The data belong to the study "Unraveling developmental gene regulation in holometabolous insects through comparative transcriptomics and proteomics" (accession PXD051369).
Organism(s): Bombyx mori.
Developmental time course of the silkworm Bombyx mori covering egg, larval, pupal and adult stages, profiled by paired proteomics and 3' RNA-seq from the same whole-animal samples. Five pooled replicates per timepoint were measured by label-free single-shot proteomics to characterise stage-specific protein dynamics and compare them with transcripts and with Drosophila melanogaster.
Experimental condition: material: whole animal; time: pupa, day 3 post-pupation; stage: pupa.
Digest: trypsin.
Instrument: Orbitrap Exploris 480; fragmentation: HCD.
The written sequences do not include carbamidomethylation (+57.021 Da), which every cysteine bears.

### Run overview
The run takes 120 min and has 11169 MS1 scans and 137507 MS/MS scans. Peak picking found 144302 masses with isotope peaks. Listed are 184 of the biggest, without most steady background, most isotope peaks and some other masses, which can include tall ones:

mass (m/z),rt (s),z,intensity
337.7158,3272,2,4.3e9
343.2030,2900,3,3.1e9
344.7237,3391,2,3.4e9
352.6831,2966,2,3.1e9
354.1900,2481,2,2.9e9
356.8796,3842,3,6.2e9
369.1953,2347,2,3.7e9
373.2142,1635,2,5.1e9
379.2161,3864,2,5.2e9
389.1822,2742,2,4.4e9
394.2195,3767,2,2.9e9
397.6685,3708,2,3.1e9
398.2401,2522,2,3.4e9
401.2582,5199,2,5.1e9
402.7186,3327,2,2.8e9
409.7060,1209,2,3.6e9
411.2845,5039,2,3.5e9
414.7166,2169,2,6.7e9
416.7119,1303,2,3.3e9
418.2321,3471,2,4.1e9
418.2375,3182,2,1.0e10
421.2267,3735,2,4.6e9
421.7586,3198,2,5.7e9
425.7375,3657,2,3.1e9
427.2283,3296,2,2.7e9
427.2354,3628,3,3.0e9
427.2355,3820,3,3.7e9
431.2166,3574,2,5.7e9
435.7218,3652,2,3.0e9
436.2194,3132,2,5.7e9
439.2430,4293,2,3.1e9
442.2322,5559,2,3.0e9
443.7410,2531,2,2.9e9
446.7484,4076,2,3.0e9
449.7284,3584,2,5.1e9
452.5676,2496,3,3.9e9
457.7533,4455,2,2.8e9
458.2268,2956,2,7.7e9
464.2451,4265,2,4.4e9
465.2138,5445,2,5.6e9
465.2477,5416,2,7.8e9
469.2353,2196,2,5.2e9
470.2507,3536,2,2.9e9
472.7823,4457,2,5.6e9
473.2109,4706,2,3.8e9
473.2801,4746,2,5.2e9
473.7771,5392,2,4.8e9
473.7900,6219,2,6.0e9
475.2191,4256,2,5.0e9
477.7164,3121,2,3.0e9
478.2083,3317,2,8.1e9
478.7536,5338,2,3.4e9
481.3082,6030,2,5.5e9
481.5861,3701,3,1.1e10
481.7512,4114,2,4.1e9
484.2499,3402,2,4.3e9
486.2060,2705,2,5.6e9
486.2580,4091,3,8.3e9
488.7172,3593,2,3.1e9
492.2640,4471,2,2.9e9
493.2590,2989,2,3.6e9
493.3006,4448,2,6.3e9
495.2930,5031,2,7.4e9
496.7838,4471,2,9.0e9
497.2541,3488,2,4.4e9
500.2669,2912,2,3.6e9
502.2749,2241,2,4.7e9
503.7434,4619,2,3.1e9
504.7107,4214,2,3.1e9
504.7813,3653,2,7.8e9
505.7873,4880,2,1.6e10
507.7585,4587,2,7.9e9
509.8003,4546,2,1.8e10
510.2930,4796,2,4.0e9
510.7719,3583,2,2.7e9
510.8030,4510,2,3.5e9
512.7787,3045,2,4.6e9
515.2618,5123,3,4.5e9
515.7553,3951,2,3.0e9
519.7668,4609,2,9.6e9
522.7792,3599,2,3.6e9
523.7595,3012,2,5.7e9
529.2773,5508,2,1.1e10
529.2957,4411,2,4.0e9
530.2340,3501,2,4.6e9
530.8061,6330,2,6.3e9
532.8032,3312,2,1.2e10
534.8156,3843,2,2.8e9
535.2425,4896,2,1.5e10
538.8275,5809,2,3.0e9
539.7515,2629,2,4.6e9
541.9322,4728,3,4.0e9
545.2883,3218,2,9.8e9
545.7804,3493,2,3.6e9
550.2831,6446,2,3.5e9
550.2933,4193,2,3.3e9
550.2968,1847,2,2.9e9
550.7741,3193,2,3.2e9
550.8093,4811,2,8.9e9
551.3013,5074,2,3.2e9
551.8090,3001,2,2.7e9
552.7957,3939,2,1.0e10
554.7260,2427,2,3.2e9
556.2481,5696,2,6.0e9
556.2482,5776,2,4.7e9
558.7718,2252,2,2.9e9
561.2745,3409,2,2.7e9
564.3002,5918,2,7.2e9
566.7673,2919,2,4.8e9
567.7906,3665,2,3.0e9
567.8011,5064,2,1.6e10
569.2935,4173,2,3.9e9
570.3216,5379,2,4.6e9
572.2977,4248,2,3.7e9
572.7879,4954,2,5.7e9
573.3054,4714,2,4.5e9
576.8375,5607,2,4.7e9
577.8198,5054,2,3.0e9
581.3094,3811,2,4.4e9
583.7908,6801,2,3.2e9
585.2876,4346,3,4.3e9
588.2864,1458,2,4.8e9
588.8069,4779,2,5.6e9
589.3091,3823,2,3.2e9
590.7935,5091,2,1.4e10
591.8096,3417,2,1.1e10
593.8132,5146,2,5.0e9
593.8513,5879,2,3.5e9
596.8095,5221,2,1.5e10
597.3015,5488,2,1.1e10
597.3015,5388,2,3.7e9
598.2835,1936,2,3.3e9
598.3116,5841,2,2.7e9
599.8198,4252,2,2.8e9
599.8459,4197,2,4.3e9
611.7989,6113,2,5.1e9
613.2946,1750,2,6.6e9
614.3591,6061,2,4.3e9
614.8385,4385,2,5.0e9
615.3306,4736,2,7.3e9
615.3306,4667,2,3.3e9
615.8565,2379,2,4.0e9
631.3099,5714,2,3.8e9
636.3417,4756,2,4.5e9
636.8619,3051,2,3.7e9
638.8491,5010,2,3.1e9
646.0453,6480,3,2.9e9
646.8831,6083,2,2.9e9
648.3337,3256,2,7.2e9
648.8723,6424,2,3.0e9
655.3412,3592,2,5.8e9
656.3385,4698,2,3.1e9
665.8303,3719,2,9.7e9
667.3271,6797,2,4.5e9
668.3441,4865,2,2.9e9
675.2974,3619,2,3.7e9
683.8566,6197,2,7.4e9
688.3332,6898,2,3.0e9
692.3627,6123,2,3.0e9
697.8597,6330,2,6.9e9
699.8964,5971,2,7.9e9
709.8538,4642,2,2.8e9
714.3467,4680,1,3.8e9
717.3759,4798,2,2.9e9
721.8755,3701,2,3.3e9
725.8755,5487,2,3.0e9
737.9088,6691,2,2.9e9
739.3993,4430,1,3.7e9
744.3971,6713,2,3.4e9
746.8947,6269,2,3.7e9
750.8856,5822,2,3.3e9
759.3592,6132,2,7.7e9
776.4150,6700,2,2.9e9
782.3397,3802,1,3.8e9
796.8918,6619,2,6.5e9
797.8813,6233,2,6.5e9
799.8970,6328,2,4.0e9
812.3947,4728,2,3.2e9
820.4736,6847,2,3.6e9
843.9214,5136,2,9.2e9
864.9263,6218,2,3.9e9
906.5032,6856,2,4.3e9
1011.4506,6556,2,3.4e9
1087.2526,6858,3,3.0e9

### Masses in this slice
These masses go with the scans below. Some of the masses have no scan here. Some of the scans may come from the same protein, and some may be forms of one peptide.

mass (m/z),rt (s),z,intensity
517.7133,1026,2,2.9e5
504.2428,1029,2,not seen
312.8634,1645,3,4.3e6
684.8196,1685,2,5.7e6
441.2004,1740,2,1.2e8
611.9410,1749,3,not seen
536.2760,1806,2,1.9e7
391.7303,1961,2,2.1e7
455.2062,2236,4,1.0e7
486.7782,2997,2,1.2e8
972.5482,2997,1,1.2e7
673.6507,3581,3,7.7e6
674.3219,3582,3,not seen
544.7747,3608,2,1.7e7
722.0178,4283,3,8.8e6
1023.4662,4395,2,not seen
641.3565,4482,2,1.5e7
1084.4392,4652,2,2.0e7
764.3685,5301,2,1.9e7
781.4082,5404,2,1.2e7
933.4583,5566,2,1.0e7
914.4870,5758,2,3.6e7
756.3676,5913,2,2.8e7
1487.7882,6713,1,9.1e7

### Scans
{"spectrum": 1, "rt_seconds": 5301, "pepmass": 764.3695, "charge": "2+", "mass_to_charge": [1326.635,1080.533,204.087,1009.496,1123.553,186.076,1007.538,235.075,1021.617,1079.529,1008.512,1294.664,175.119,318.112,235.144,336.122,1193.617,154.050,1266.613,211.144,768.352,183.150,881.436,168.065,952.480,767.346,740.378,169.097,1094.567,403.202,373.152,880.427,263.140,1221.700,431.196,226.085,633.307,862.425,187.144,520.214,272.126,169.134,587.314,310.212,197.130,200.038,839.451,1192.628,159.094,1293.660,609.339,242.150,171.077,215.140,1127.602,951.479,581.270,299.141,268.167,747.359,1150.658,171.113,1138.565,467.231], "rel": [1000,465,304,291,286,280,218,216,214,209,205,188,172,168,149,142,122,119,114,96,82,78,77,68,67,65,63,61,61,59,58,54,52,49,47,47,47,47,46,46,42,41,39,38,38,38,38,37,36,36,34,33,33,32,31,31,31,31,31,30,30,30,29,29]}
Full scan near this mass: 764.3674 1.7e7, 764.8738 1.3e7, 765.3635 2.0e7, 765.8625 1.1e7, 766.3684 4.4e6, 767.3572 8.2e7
Proposed peptide: SM(+15.99)TIAGALWNYER
Assignment confidence: firm, 99%
Alternatives: -
From: Hemolin (A0A8R2G963)
Fragment assignments: imm(W) at 159.094; b2-CH4SO at 171.077; y1 at 175.119; b2 at 235.075; b3-CH4SO at 272.126; b3-H2O at 318.112; b3 at 336.122; b4-H2O at 431.196; y3 at 467.231; y4 at 581.270; y5 at 767.346; y6-H2O at 862.425; y6 at 880.427; y7 at 951.479; y9 at 1079.529; y10 at 1192.628; y11 at 1293.660

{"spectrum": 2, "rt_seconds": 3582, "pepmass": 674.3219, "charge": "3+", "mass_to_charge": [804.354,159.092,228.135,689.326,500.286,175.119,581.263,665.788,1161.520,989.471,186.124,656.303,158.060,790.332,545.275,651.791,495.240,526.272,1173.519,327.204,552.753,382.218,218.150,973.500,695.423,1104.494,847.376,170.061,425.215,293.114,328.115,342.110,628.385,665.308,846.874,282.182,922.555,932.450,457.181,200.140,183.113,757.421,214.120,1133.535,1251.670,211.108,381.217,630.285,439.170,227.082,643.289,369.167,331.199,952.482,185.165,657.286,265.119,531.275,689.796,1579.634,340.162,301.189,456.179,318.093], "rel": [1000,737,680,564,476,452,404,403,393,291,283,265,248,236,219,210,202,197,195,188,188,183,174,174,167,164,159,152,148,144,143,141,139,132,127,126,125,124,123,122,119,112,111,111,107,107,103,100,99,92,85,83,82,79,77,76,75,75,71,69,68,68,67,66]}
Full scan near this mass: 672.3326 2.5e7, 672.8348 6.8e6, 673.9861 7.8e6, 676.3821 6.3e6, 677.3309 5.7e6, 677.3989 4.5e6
Proposed peptide: INVLSDDECSEEKPLDR picked at isotope +2
Assignment confidence: firm, 99%
Alternatives: -
From: Hemolin (A0A8R2G963)
Fragment assignments: y1 at 175.119; a2 at 200.140; b2-NH3 at 211.108; b2 at 228.135; internal-SDD at 318.093; b3 at 327.204; y4 at 500.286; y5 at 628.385; y6 at 757.421; y13++ at 790.332; y14++ at 846.874; y14++ 13C at 847.376; y8 at 973.500; y9 at 1133.535

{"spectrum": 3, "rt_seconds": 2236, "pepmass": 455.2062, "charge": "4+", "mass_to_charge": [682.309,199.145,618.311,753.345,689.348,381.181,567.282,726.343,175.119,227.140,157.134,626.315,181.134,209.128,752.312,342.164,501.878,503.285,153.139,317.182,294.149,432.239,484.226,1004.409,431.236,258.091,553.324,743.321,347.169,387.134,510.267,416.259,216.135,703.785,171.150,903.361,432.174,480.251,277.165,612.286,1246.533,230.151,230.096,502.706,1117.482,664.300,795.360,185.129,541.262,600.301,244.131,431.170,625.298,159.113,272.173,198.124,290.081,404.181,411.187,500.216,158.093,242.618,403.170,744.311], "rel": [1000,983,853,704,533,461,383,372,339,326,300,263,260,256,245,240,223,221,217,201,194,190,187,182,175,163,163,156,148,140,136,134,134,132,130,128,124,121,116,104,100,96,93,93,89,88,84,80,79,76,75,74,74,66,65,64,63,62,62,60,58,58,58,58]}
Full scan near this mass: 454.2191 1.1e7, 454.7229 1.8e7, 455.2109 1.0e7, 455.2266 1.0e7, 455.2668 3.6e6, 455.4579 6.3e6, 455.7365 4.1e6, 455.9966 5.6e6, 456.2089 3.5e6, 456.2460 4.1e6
Proposed peptide: VSKPCELTCMQHGDR
Assignment confidence: firm, 99%
Alternatives: -
From: Hemolin (A0A8R2G963)
Fragment assignments: y1-NH3 at 158.093; a2 at 159.113; y1 at 175.119; y4++ at 242.618; b6-H2O++ at 342.164; y3 at 347.169; y4 at 484.226; y12+++ at 501.878; y8++ at 502.706; y5 at 612.286; y11++ at 703.785; y6 at 743.321; y12++ at 752.312; y7 at 903.361; y8 at 1004.409; y9 at 1117.482; y10 at 1246.533

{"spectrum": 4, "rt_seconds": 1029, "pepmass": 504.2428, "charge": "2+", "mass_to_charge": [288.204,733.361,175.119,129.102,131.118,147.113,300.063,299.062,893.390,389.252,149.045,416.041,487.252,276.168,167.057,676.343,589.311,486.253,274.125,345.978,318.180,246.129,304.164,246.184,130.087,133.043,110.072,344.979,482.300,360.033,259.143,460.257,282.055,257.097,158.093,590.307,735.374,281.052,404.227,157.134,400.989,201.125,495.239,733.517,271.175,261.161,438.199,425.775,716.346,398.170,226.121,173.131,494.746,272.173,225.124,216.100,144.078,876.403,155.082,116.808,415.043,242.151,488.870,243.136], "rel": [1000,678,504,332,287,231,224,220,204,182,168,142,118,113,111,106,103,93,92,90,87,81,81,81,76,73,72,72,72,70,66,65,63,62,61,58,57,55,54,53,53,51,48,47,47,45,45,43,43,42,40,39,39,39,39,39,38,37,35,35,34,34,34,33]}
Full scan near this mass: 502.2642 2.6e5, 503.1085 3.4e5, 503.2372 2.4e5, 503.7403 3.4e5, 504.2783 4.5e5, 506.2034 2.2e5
Proposed peptide: LCGSGQQTR picked at isotope +1
Assignment confidence: firm, 99%
Alternatives: -
From: Hemolin (A0A8R2G963)
Fragment assignments: imm(C(cam)) at 133.043; y1-NH3 at 158.093; y1 at 175.119; a2 at 246.129; y2-NH3 at 259.143; b2 at 274.125; y2 at 276.168; y3 at 404.227; y8-H2O++ at 438.199; y5 at 589.311; y6 at 676.343; y7-NH3 at 716.346; y7 at 733.361; y8 at 893.390

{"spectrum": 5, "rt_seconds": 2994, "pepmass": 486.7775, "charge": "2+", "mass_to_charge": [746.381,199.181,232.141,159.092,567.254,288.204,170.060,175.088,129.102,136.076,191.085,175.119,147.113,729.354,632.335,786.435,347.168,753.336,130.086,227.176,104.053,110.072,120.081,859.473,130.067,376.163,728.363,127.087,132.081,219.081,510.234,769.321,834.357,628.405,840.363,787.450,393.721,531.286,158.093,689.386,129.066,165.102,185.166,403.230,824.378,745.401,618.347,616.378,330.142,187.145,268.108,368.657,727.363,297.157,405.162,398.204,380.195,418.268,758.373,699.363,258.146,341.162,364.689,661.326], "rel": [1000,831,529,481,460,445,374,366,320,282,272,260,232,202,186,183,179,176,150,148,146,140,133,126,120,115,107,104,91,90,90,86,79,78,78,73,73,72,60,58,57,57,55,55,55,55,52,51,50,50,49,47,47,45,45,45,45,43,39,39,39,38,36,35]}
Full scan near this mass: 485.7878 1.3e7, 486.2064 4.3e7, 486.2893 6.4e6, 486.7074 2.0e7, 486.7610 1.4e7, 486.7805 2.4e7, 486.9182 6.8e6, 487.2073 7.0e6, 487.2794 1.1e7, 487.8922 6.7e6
Proposed peptide: LINTQDLR
Assignment confidence: firm, 99%
Alternatives: -
From: Hemolin (A0A8R2G963)
Fragment assignments: y1-NH3 at 158.093; y1 at 175.119; a2 at 199.181; b2 at 227.176; y2 at 288.204; y6-H2O++ at 364.689; y3 at 403.230; y4 at 531.286; y5 at 632.335; y6-H2O at 728.363; y6-NH3 at 729.354; y6 at 746.381; y7 at 859.473

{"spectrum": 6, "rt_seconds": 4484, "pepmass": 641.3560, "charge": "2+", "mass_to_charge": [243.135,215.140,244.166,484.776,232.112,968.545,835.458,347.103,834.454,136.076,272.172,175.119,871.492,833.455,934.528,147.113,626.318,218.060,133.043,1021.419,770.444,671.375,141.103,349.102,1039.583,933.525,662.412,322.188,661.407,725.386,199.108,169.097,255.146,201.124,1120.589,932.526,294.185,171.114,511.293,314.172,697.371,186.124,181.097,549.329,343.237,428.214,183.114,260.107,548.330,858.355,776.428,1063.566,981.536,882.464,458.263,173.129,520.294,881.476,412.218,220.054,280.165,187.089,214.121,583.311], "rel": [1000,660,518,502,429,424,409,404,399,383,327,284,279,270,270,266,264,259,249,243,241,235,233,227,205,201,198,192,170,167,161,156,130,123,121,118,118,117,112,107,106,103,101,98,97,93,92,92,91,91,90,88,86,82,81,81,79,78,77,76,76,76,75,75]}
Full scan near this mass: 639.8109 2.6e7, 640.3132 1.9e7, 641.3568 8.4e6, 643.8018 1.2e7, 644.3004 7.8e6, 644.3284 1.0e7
Proposed peptide: LEAPTVNVDVPK
Assignment confidence: firm, 99%
Alternatives: -
From: Translation initiation factor eIF2B subunit delta (A0A8R2QU49)
Fragment assignments: y1 at 147.113; a2 at 215.140; b2 at 243.135; y2 at 244.166; b3 at 314.172; y3 at 343.237; internal-PTVN at 412.218; internal-VNVD at 428.214; y4 at 458.263; y9++ at 484.776; y10-H2O++ at 511.293; y10++ at 520.294; internal-PTVNVD at 626.318; y6 at 671.375; b7 at 725.386; y7 at 770.444; y8 at 871.492; y9 at 968.545; y10 at 1039.583

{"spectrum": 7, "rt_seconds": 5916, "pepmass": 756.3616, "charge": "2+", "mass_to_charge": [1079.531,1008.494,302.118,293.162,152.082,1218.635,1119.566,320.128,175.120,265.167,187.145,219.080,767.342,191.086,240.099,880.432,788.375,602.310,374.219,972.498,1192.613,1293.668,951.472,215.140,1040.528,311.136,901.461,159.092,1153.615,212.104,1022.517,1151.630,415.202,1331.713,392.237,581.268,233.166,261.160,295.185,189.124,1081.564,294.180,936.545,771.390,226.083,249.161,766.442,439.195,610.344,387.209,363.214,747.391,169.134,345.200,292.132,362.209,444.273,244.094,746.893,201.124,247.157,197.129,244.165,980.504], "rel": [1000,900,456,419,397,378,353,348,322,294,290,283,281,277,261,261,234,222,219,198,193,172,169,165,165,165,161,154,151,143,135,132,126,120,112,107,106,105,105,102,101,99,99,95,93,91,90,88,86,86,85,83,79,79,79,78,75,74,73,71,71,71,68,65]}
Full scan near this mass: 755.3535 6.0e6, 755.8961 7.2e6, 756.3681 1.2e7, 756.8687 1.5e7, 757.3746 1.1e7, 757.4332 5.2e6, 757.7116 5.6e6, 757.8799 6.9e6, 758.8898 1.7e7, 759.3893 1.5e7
Relative to scan 1, this peptide measures about 16.02 Da lighter. Recurring here: scan 1's y1, y4, y6, y7, y9, y10 and y11.
Proposed peptide: SMTIAGALWNYER
Assignment confidence: good, 90%
Alternatives: -
From: Hemolin (A0A8R2G963)
Fragment assignments: imm(W) at 159.092; y1 at 175.120; internal-TI-CO at 187.145; a2 at 191.086; internal-TI-H2O at 197.129; internal-TI at 215.140; b2 at 219.080; a3 at 292.132; b3-H2O at 302.118; b3 at 320.128; b4-H2O at 415.202; y4 at 581.268; y6 at 880.432; y7 at 951.472; y8 at 1008.494; y9 at 1079.531; y10 at 1192.613; y11 at 1293.668

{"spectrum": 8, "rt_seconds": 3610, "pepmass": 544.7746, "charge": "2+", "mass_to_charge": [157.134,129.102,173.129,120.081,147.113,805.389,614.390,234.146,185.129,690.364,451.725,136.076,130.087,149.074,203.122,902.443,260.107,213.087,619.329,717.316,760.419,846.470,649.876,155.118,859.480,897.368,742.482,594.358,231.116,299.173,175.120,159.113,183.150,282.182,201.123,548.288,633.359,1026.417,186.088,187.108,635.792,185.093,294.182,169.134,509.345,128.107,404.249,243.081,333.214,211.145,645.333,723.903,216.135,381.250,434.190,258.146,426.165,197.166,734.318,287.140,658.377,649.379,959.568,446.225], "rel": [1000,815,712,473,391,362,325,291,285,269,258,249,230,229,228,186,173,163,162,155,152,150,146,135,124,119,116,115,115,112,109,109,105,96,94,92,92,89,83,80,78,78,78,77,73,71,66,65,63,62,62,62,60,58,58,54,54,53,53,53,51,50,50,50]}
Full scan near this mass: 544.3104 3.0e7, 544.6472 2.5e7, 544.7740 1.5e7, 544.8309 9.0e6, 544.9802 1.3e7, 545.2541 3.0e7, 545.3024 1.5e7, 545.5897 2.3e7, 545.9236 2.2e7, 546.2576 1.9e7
Proposed peptide: VSPDAAEMLR
Assignment confidence: firm, 99%
Alternatives: -
From: Translation initiation factor eIF2B subunit delta (A0A8R2QU49)
Fragment assignments: a2 at 159.113; y1 at 175.120; b2 at 187.108; y8++ at 451.725; y4 at 548.288; y5 at 619.329; y6 at 690.364; y7 at 805.389; y8 at 902.443
Probable second peptide in the scan: AIMQSGSTLKPIAVSK/3 at m/z 544.31, with y1 at 147.113; b2 at 185.129; y2 at 234.146; y3 at 333.214; y4 at 404.249; y6 at 614.390; y7 at 742.482

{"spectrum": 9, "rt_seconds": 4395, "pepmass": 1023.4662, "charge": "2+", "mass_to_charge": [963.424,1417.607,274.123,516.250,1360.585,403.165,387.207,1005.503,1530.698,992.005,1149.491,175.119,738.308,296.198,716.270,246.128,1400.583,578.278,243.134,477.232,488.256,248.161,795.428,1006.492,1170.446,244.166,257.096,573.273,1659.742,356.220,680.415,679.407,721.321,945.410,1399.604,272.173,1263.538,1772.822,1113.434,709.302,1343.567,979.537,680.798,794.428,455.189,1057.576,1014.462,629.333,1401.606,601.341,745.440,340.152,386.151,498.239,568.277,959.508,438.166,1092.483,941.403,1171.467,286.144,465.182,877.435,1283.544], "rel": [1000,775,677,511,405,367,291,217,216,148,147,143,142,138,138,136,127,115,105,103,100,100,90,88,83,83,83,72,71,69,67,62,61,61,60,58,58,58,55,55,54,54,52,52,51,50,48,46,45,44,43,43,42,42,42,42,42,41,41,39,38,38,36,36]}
Proposed peptide: ICLEIGPNGEPQCTGGDTK
Assignment confidence: firm, 99%
Alternatives: -
From: Hemolin (A0A8R2G963)
Fragment assignments: internal-LE at 243.134; a2 at 246.128; y2 at 248.161; b2 at 274.123; internal-LEI at 356.220; internal-PQC at 386.151; b3 at 387.207; internal-CLE at 403.165; y5 at 477.232; a4 at 488.256; b4-H2O at 498.239; b4 at 516.250; y6 at 578.278; a5 at 601.341; b5 at 629.333; y13++ at 680.798; y14++ at 709.302; y7 at 738.308; y9-H2O at 945.410; y9 at 963.424; precursor-H2O++ at 1014.462; y11 at 1149.491; y12 at 1263.538; y13-NH3 at 1343.567; y13 at 1360.585; y14-H2O at 1399.604; y14-NH3 at 1400.583; y14 at 1417.607; y15 at 1530.698; y16 at 1659.742; y17 at 1772.822

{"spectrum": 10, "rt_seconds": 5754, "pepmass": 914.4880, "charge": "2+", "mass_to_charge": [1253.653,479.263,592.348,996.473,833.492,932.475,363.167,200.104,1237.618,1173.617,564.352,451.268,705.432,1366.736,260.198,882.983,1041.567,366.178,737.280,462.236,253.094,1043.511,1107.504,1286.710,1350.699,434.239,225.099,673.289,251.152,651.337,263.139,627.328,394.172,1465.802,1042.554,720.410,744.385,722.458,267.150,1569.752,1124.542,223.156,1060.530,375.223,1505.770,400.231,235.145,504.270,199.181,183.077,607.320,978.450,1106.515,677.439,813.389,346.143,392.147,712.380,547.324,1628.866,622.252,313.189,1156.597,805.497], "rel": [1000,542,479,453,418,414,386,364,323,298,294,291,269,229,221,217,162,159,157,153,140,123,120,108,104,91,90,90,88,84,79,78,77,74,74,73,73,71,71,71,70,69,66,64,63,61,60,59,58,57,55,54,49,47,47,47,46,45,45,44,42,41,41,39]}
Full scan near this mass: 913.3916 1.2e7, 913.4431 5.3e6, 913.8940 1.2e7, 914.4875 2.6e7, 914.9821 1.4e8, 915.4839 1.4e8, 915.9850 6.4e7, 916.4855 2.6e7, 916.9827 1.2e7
Proposed peptide: AQYVLPDGTQLEIGPAR
Assignment confidence: good, 90%
Alternatives: -
From: ARP1 actin-related protein 1-like protein A (732868, Q1HQC8)
Fragment assignments: b2-NH3 at 183.077; b2 at 200.104; b3-NH3 at 346.143; b3 at 363.167; y4 at 400.231; a4 at 434.239; b4 at 462.236; y12++ at 627.328; y10 at 1041.567; y11 at 1156.597; y12 at 1253.653; y13 at 1366.736; y14 at 1465.802; y15 at 1628.866
Probable second peptide in the scan: LLDHILQPTM(+15.99)FEDIK/2 at m/z 914.98, with y2 at 260.198; y3 at 375.223; b4 at 479.263; y4 at 504.270; b5 at 592.348; y5 at 651.337; b6 at 705.432; b7 at 833.492; y8 at 996.473; y10 at 1237.618; y11 at 1350.699

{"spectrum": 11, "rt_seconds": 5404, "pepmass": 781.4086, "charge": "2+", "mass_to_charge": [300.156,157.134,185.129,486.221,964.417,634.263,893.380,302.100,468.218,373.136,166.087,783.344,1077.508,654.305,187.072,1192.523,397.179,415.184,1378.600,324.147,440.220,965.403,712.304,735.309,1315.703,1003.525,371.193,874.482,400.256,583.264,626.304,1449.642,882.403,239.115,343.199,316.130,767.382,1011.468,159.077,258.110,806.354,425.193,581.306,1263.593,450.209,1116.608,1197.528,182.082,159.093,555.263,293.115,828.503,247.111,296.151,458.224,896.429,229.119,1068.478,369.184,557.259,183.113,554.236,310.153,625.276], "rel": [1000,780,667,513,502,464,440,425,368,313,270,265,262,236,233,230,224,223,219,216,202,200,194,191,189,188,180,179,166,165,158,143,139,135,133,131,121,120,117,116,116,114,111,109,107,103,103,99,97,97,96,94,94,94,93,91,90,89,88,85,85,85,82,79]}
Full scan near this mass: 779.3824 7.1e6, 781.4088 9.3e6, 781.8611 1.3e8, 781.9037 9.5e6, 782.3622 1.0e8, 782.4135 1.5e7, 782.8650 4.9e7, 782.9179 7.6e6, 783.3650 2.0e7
Proposed peptide: VM(+15.99)AGALEGEIFVGPR
Assignment confidence: good, 90%
Alternatives: -
From: ARP1 actin-related protein 1-like protein A (732868, Q1HQC8)
Fragment assignments: b2-CH4SO at 183.113; b2 at 247.111; y8 at 874.482; y9 at 1003.525; y10 at 1116.608; y13 at 1315.703
Probable second peptide in the scan: LADADLASATHWEY/2 at m/z 781.86, with y1 at 182.082; b2 at 185.129; b3 at 300.156; b4 at 371.193; b5 at 486.221; y4 at 634.263; y5 at 735.309; y6 at 806.354; y7 at 893.380; y8 at 964.417; y9 at 1077.508; y10 at 1192.523; y12 at 1378.600; y13 at 1449.642

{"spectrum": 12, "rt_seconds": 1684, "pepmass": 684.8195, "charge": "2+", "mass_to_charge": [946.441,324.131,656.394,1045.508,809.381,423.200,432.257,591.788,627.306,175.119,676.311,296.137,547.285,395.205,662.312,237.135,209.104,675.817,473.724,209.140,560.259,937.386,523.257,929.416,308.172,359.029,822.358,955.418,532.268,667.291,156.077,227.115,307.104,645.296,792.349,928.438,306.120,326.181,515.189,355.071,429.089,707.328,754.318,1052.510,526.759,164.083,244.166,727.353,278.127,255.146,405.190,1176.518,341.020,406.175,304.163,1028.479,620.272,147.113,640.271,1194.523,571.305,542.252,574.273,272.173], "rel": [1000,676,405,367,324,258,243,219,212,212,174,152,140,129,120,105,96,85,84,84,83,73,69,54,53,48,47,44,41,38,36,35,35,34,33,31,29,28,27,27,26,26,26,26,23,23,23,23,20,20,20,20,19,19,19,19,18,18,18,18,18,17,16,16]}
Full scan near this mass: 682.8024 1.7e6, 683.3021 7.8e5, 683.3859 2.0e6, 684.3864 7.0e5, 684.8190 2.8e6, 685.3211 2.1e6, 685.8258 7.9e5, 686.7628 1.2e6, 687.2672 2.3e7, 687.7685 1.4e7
Proposed peptide: none found

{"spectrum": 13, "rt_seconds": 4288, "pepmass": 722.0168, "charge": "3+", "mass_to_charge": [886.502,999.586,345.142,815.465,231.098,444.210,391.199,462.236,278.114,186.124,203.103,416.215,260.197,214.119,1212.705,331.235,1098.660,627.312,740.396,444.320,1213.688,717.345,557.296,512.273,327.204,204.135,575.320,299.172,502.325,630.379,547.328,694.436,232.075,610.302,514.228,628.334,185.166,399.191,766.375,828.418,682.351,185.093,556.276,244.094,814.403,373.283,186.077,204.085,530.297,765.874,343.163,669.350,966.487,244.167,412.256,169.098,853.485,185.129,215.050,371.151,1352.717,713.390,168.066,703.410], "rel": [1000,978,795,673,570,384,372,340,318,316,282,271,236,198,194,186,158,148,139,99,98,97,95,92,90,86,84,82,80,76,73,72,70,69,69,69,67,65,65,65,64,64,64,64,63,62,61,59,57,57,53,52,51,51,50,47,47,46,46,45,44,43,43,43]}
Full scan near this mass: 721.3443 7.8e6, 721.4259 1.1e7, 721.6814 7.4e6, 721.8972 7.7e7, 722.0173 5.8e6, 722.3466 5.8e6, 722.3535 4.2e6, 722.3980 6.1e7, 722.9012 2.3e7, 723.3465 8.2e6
Proposed peptide: not identified

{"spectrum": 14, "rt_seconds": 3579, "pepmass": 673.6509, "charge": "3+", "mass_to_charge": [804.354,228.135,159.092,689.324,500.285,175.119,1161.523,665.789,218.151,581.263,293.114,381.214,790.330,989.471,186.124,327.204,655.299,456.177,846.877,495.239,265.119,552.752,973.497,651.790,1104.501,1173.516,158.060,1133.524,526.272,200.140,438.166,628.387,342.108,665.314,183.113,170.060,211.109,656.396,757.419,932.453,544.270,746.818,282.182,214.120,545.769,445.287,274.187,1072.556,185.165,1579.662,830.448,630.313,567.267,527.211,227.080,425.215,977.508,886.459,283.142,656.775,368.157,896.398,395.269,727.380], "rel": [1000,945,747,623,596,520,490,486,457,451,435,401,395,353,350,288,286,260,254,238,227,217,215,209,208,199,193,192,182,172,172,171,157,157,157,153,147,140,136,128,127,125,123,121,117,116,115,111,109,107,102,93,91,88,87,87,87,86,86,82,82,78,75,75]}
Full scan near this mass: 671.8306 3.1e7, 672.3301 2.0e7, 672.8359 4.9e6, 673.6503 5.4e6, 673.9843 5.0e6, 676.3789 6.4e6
Proposed peptide: INVLSDDECSEEKPLDR
Assignment confidence: firm, 99%
Alternatives: -
From: Hemolin (A0A8R2G963)
Fragment assignments: y1 at 175.119; a2 at 200.140; b2-NH3 at 211.109; b2 at 228.135; b3 at 327.204; y4 at 500.285; y9++ at 567.267; y5 at 628.387; y12++ at 746.818; y6 at 757.419; y13++ at 790.330; y14++ at 846.877; y7 at 886.459; y15++ at 896.398; y8 at 973.497; y9 at 1133.524; y13 at 1579.662

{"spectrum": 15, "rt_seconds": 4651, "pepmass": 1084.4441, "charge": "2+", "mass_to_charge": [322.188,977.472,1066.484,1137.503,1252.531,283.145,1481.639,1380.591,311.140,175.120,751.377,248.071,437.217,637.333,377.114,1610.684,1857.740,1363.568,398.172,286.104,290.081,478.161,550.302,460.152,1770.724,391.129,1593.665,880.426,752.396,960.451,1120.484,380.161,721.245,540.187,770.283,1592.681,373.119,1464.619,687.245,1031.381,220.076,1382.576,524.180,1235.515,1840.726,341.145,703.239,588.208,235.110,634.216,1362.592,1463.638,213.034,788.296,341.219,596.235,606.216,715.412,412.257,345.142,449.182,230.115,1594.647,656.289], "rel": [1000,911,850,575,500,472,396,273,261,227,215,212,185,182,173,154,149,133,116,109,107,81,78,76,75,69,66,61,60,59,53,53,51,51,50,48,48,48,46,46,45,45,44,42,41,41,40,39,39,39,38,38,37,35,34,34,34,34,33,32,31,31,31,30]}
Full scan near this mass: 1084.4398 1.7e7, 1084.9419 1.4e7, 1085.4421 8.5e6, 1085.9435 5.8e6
Proposed peptide: YFSCETQDCPENSLDFR
Assignment confidence: firm, 99%
Alternatives: -
From: Hemolin (A0A8R2G963)
Fragment assignments: y1 at 175.120; internal-SC-CO at 220.076; internal-TQ at 230.115; internal-FS at 235.110; internal-SC at 248.071; a2 at 283.145; internal-CE at 290.081; b2 at 311.140; y2 at 322.188; internal-PEN at 341.145; internal-TQD at 345.142; internal-DCP at 373.119; internal-SCE at 377.114; b3-H2O at 380.161; internal-CET at 391.129; b3 at 398.172; y3 at 437.217; internal-SCET at 478.161; internal-FSCE at 524.180; y4 at 550.302; y5 at 637.333; internal-PENSLD at 656.289; b5 at 687.245; y6 at 751.377; b6-H2O at 770.283; b6 at 788.296; y7 at 880.426; y8-NH3 at 960.451; y8 at 977.472; b8 at 1031.381; y9-NH3 at 1120.484; y9 at 1137.503; y10-NH3 at 1235.515; y10 at 1252.531; y11-H2O at 1362.592; y11-NH3 at 1363.568; y11 at 1380.591; y12-H2O at 1463.638; y12-NH3 at 1464.619; y12 at 1481.639; y13-H2O at 1592.681; y13-NH3 at 1593.665; y13 at 1610.684; y14 at 1770.724; y15-NH3 at 1840.726; y15 at 1857.740

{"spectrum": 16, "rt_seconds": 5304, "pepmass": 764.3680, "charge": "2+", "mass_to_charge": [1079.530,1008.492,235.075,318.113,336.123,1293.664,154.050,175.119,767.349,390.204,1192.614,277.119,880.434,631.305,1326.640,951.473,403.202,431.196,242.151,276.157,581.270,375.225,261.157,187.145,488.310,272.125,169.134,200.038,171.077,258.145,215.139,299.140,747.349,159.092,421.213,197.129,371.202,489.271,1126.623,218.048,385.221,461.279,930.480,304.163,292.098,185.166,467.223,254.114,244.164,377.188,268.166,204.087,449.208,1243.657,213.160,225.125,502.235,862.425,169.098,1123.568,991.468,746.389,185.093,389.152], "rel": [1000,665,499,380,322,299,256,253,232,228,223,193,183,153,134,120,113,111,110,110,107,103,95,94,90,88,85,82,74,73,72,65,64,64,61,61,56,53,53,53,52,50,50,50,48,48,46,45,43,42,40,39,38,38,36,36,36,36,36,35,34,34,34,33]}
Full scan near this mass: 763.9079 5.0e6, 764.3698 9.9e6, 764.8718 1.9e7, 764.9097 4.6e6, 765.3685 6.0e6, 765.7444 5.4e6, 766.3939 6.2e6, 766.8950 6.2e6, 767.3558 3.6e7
Same precursor as scan 1 and at about the same time. Recurring here: that scan's y3, y4, y5, y6, y7, y9, y10 and y11.
Proposed peptide: SM(+15.99)TIAGALWNYER
Assignment confidence: firm, 99%
Alternatives: -
From: Hemolin (A0A8R2G963)
Fragment assignments: imm(W) at 159.092; b2-CH4SO at 171.077; y1 at 175.119; internal-TI-CO at 187.145; internal-TI-H2O at 197.129; internal-TI at 215.139; b2 at 235.075; internal-IAG at 242.151; b3-CH4SO at 272.125; y2 at 304.163; b3-H2O at 318.113; b3 at 336.123; a4 at 421.213; b4-H2O at 431.196; b4 at 449.208; y3 at 467.223; b5-H2O at 502.235; y4 at 581.270; y5 at 767.349; y6-H2O at 862.425; y6 at 880.434; y7 at 951.473; y8-NH3 at 991.468; y8 at 1008.492; y9 at 1079.530; y10 at 1192.614; y11 at 1293.664

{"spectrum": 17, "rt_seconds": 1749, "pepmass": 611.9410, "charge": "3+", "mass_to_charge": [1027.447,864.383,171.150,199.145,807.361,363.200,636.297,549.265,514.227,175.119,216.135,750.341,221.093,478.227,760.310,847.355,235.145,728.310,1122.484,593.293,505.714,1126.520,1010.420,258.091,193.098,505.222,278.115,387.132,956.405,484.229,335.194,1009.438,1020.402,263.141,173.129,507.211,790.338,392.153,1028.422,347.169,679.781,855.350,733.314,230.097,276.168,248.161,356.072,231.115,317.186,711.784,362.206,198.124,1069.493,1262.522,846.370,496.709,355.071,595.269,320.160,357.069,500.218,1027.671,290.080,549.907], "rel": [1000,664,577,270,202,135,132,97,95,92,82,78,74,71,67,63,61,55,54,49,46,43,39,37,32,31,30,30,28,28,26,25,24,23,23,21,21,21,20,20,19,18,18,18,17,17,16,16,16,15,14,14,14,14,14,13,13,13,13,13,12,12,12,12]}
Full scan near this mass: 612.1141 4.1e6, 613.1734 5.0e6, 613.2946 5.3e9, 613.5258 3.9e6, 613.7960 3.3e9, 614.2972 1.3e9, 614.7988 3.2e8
Compared with scan 3, the neutral mass is about 16.01 Da heavier. Recurring here: that scan's y1, y3 and y4. Moved by the same mass, divided by the ion's charge: scan 3's y8 to 1020.402, y10 to 1262.522, y11++ to 711.784, y12++ to 760.310, y12+++ to 507.211.
Proposed peptide: VSKPCELTCM(+15.99)QHGDR
Assignment confidence: good, 90%
Alternatives: -
From: Hemolin (A0A8R2G963)
Fragment assignments: y1 at 175.119; y3 at 347.169; y4 at 484.229; y12+++ at 507.211; y13+++ at 549.907; y11-CH4SO++ at 679.781; y11++ at 711.784; y12-CH4SO++ at 728.310; y12++ at 760.310; y7-CH4SO at 855.350; y8-CH4SO at 956.405; y8 at 1020.402; y9-CH4SO at 1069.493; y10 at 1262.522

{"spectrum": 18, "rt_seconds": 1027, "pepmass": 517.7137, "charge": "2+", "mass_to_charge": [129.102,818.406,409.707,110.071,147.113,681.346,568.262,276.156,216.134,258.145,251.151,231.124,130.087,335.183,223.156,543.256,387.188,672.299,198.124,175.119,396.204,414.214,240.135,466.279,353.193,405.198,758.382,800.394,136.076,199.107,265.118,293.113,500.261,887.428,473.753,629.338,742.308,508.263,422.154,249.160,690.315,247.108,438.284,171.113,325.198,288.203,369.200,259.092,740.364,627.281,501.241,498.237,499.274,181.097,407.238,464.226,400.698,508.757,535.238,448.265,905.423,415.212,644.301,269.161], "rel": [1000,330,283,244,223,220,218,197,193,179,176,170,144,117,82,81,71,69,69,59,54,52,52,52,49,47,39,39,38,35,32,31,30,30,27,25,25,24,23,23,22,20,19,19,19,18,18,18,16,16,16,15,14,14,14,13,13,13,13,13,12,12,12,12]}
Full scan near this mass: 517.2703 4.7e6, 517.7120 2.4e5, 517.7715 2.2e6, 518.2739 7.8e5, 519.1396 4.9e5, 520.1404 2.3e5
Proposed peptide: EYDEEGHR
Assignment confidence: fair, 75%
Alternatives: anything else [speculative, 25%]
From: ARP1 actin-related protein 1-like protein A (732868, Q1HQC8), if the peptide is right
Fragment assignments: imm(H) at 110.071; imm(Y) at 136.076; y1 at 175.119; a2 at 265.118; b2 at 293.113; y3 at 369.200; y4 at 498.237; y5 at 627.281; y6 at 742.308
Probable second peptide in the scan: SKHLYEEK/2 at m/z 517.27, with y1 at 147.113; b2 at 216.134; y2 at 276.156; b3 at 353.193; y3 at 405.198; b4 at 466.279; y4 at 568.262; b5 at 629.338; y5 at 681.346; b6 at 758.382; y6 at 818.406; b7 at 887.428

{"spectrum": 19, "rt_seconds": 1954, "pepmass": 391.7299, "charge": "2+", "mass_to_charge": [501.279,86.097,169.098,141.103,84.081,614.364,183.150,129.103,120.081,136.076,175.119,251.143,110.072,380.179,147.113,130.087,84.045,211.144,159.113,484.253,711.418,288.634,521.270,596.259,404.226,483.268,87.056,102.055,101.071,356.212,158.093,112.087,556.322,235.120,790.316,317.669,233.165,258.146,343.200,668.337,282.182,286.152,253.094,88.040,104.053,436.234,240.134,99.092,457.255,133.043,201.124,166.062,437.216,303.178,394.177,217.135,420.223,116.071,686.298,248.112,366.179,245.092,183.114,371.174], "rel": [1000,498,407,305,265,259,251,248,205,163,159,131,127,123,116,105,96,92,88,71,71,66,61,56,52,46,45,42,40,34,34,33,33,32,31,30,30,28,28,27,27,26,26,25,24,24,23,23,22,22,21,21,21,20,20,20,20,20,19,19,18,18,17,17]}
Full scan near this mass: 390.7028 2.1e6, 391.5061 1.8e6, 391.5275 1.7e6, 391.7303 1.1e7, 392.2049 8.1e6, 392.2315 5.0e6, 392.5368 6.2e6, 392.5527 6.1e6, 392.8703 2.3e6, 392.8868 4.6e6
Proposed peptide: APLPTQR
Assignment confidence: firm, 99%
Alternatives: -
From: Hemolin (A0A8R2G963)
Fragment assignments: imm(Q-NH3) at 84.045; imm(L/I) at 86.097; imm(Q) at 101.071; imm(R-NH3) at 112.087; a2 at 141.103; y1-NH3 at 158.093; b2 at 169.098; y1 at 175.119; internal-PL-CO at 183.150; internal-PL at 211.144; y4++ at 251.143; b3 at 282.182; y2-NH3 at 286.152; y2 at 303.178; y6++ at 356.212; y3 at 404.226; y4-H2O at 483.268; y4-NH3 at 484.253; y4 at 501.279; y5 at 614.364; y6 at 711.418

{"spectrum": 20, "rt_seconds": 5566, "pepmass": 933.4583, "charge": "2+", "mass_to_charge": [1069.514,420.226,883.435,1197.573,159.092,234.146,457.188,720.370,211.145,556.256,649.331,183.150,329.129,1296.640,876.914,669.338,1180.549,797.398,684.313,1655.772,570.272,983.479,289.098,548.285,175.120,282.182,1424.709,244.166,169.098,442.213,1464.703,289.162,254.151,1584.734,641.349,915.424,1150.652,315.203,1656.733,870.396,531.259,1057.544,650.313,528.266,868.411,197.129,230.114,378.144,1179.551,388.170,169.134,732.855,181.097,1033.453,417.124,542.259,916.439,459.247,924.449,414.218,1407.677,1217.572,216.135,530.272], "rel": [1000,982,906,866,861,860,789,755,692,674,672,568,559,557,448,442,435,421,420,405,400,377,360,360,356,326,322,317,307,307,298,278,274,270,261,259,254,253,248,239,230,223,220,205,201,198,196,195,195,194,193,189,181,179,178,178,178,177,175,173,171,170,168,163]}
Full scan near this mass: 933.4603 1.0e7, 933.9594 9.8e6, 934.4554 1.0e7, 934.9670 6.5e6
Proposed peptide: LPACQVQWYATQWSK
Assignment confidence: firm, 99%
Alternatives: -
From: Hemolin (A0A8R2G963)
Fragment assignments: imm(W) at 159.092; internal-PA at 169.098; a2 at 183.150; b2 at 211.145; y2-H2O at 216.135; internal-TQ at 230.114; y2 at 234.146; b3 at 282.182; internal-CQ at 289.098; internal-PAC at 329.129; a4 at 414.218; y3 at 420.226; b4 at 442.213; internal-PACQ at 457.188; y4-H2O at 530.272; y4-NH3 at 531.259; y4 at 548.285; internal-PACQV at 556.256; b5 at 570.272; a6 at 641.349; y5 at 649.331; b6 at 669.338; internal-PACQVQ at 684.313; y6 at 720.370; b7 at 797.398; y14++ at 876.914; y7 at 883.435; precursor-H2O++ at 924.449; b8 at 983.479; y8 at 1069.514; y9-NH3 at 1180.549; y9 at 1197.573; b10 at 1217.572; y10 at 1296.640; y11-NH3 at 1407.677; y11 at 1424.709; y12 at 1584.734; y13 at 1655.772

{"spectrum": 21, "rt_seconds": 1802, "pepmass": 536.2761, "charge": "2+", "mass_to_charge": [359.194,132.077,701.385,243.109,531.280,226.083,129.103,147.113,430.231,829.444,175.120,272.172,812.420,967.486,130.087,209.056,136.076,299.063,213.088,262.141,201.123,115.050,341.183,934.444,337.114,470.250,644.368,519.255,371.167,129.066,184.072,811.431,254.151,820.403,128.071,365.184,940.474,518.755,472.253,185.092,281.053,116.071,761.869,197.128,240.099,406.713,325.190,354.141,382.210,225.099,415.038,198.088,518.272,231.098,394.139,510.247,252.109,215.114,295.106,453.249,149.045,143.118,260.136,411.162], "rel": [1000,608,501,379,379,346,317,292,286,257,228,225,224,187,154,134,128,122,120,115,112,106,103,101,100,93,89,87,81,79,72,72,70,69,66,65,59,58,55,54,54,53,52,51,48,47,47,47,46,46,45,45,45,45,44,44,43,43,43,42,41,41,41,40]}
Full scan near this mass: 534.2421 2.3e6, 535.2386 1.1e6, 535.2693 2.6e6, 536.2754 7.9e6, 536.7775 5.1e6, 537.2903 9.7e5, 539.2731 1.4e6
Proposed peptide: NQQGITAPDK
Assignment confidence: firm, 99%
Alternatives: -
From: Hemolin (A0A8R2G963)
Fragment assignments: y1-H2O at 129.103; y1-NH3 at 130.087; y1 at 147.113; internal-PD-CO at 185.092; internal-PD at 213.088; a2 at 215.114; b2-H2O at 225.099; b2-NH3 at 226.083; b2 at 243.109; y2 at 262.141; y3-H2O at 341.183; b3-NH3 at 354.141; y3 at 359.194; b3 at 371.167; y8-NH3++ at 406.713; b4-NH3 at 411.162; y4 at 430.231; y9-H2O++ at 470.250; y5 at 531.280; y6 at 644.368; y7 at 701.385; y8-H2O at 811.431; y8-NH3 at 812.420; y8 at 829.444; y9-NH3 at 940.474

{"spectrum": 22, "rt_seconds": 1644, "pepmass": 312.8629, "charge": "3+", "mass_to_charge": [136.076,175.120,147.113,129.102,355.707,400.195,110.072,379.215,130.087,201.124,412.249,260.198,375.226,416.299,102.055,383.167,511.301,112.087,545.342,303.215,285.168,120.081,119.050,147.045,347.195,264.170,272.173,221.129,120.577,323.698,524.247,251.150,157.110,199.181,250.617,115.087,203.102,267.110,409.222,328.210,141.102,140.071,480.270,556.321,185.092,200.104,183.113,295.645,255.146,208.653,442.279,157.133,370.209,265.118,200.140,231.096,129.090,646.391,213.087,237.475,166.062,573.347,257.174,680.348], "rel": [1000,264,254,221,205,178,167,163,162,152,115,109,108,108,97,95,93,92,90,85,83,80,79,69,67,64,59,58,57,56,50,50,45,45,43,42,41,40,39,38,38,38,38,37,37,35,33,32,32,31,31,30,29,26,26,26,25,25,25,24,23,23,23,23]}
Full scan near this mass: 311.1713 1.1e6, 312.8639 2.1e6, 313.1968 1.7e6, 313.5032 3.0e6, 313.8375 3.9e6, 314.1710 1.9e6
Proposed peptide: LLHEIRR
Assignment confidence: good, 90%
Alternatives: -
From: ARP1 actin-related protein 1-like protein A (732868, Q1HQC8)
Fragment assignments: imm(E) at 102.055; imm(H) at 110.072; imm(R-NH3) at 112.087; y1-H2O at 157.110; y1 at 175.120; a2 at 199.181; y5+++ at 237.475; y5-NH3++ at 347.195; y5++ at 355.707; y6++ at 412.249; y4-NH3 at 556.321; y4 at 573.347

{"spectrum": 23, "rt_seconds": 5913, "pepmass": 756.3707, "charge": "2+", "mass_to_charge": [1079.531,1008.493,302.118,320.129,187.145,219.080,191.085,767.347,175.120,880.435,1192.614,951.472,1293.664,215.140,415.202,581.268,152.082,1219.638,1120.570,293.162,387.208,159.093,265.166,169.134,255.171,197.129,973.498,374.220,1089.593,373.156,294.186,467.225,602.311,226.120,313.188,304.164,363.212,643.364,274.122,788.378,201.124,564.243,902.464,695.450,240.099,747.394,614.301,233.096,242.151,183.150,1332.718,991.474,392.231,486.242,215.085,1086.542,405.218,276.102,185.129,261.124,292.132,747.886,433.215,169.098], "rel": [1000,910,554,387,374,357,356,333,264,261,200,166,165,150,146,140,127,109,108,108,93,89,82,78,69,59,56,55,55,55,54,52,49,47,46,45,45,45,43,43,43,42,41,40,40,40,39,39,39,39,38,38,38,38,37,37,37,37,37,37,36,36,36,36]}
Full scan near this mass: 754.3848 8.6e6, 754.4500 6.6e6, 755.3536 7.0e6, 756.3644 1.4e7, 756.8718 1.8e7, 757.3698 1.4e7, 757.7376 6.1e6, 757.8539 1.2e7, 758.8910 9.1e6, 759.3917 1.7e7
Same precursor as scan 7 and at about the same time. Shared peaks include that scan's y1, y4, y6, y7, y8, y9, y10 and y11.
Proposed peptide: SMTIAGALWNYER
Assignment confidence: firm, 99%
Alternatives: -
From: Hemolin (A0A8R2G963)
Fragment assignments: imm(W) at 159.093; y1 at 175.120; internal-IA at 185.129; internal-TI-CO at 187.145; a2 at 191.085; internal-TI-H2O at 197.129; internal-MT-H2O at 215.085; internal-TI at 215.140; b2 at 219.080; internal-MT at 233.096; internal-IAG at 242.151; a3 at 292.132; b3-H2O at 302.118; y2 at 304.164; internal-IAGA at 313.188; b3 at 320.129; a4 at 405.218; b4-H2O at 415.202; b4 at 433.215; y3 at 467.225; b5-H2O at 486.242; y4-NH3 at 564.243; y4 at 581.268; b7-H2O at 614.301; y5 at 767.347; y6 at 880.435; y7 at 951.472; y8-NH3 at 991.474; y8 at 1008.493; y9 at 1079.531; y10 at 1192.614; y11 at 1293.664

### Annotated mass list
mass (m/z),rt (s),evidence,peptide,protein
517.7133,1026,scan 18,EYDEEGHR (uncertain),"ARP1 actin-related protein 1-like protein A (Q1HQC8), if the peptide is right"
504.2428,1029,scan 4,LCGSGQQTR picked at isotope +1,Hemolin (A0A8R2G963)
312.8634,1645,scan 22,LLHEIRR,ARP1 actin-related protein 1-like protein A (Q1HQC8)
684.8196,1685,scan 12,no label,-
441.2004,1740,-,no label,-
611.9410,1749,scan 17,VSKPCELTCM(+15.99)QHGDR,Hemolin (A0A8R2G963)
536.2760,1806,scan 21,NQQGITAPDK,Hemolin (A0A8R2G963)
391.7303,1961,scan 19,APLPTQR,Hemolin (A0A8R2G963)
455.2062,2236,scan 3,VSKPCELTCMQHGDR,Hemolin (A0A8R2G963)
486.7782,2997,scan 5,LINTQDLR,Hemolin (A0A8R2G963)
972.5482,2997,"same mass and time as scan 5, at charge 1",LINTQDLR,Hemolin (A0A8R2G963)
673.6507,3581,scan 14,INVLSDDECSEEKPLDR,Hemolin (A0A8R2G963)
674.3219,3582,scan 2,INVLSDDECSEEKPLDR picked at isotope +2,Hemolin (A0A8R2G963)
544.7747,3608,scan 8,VSPDAAEMLR,Translation initiation factor eIF2B subunit delta (A0A8R2QU49)
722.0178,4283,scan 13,no label,-
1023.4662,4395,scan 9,ICLEIGPNGEPQCTGGDTK,Hemolin (A0A8R2G963)
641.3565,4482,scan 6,LEAPTVNVDVPK,Translation initiation factor eIF2B subunit delta (A0A8R2QU49)
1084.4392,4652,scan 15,YFSCETQDCPENSLDFR,Hemolin (A0A8R2G963)
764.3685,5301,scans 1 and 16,SM(+15.99)TIAGALWNYER,Hemolin (A0A8R2G963)
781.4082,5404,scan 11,VM(+15.99)AGALEGEIFVGPR,ARP1 actin-related protein 1-like protein A (Q1HQC8)
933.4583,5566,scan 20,LPACQVQWYATQWSK,Hemolin (A0A8R2G963)
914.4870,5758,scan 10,AQYVLPDGTQLEIGPAR,ARP1 actin-related protein 1-like protein A (Q1HQC8)
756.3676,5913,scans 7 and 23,SMTIAGALWNYER,Hemolin (A0A8R2G963)
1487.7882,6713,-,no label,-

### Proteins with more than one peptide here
- Scans 1, 2, 3, 4, 5, 7, 9, 14, 15, 16, 17, 19, 20, 21 and 23: 10 peptides of Hemolin (A0A8R2G963). These scans cover residues 85-120, 145-159, 221-228, 278-300, 335-341, 477-485, 497-513 and 578-592 of its 3387 residues.
- Scans 6 and 8: 2 peptides of Translation initiation factor eIF2B subunit delta (A0A8R2QU49). These scans cover residues 289-300 and 510-519 of its 670 residues.
- Scans 10, 11 and 22: 3 peptides of ARP1 actin-related protein 1-like protein A (732868, Q1HQC8). These scans cover residues 47-61, 239-255 and 314-320 of its 376 residues. Scan 18 may belong here too.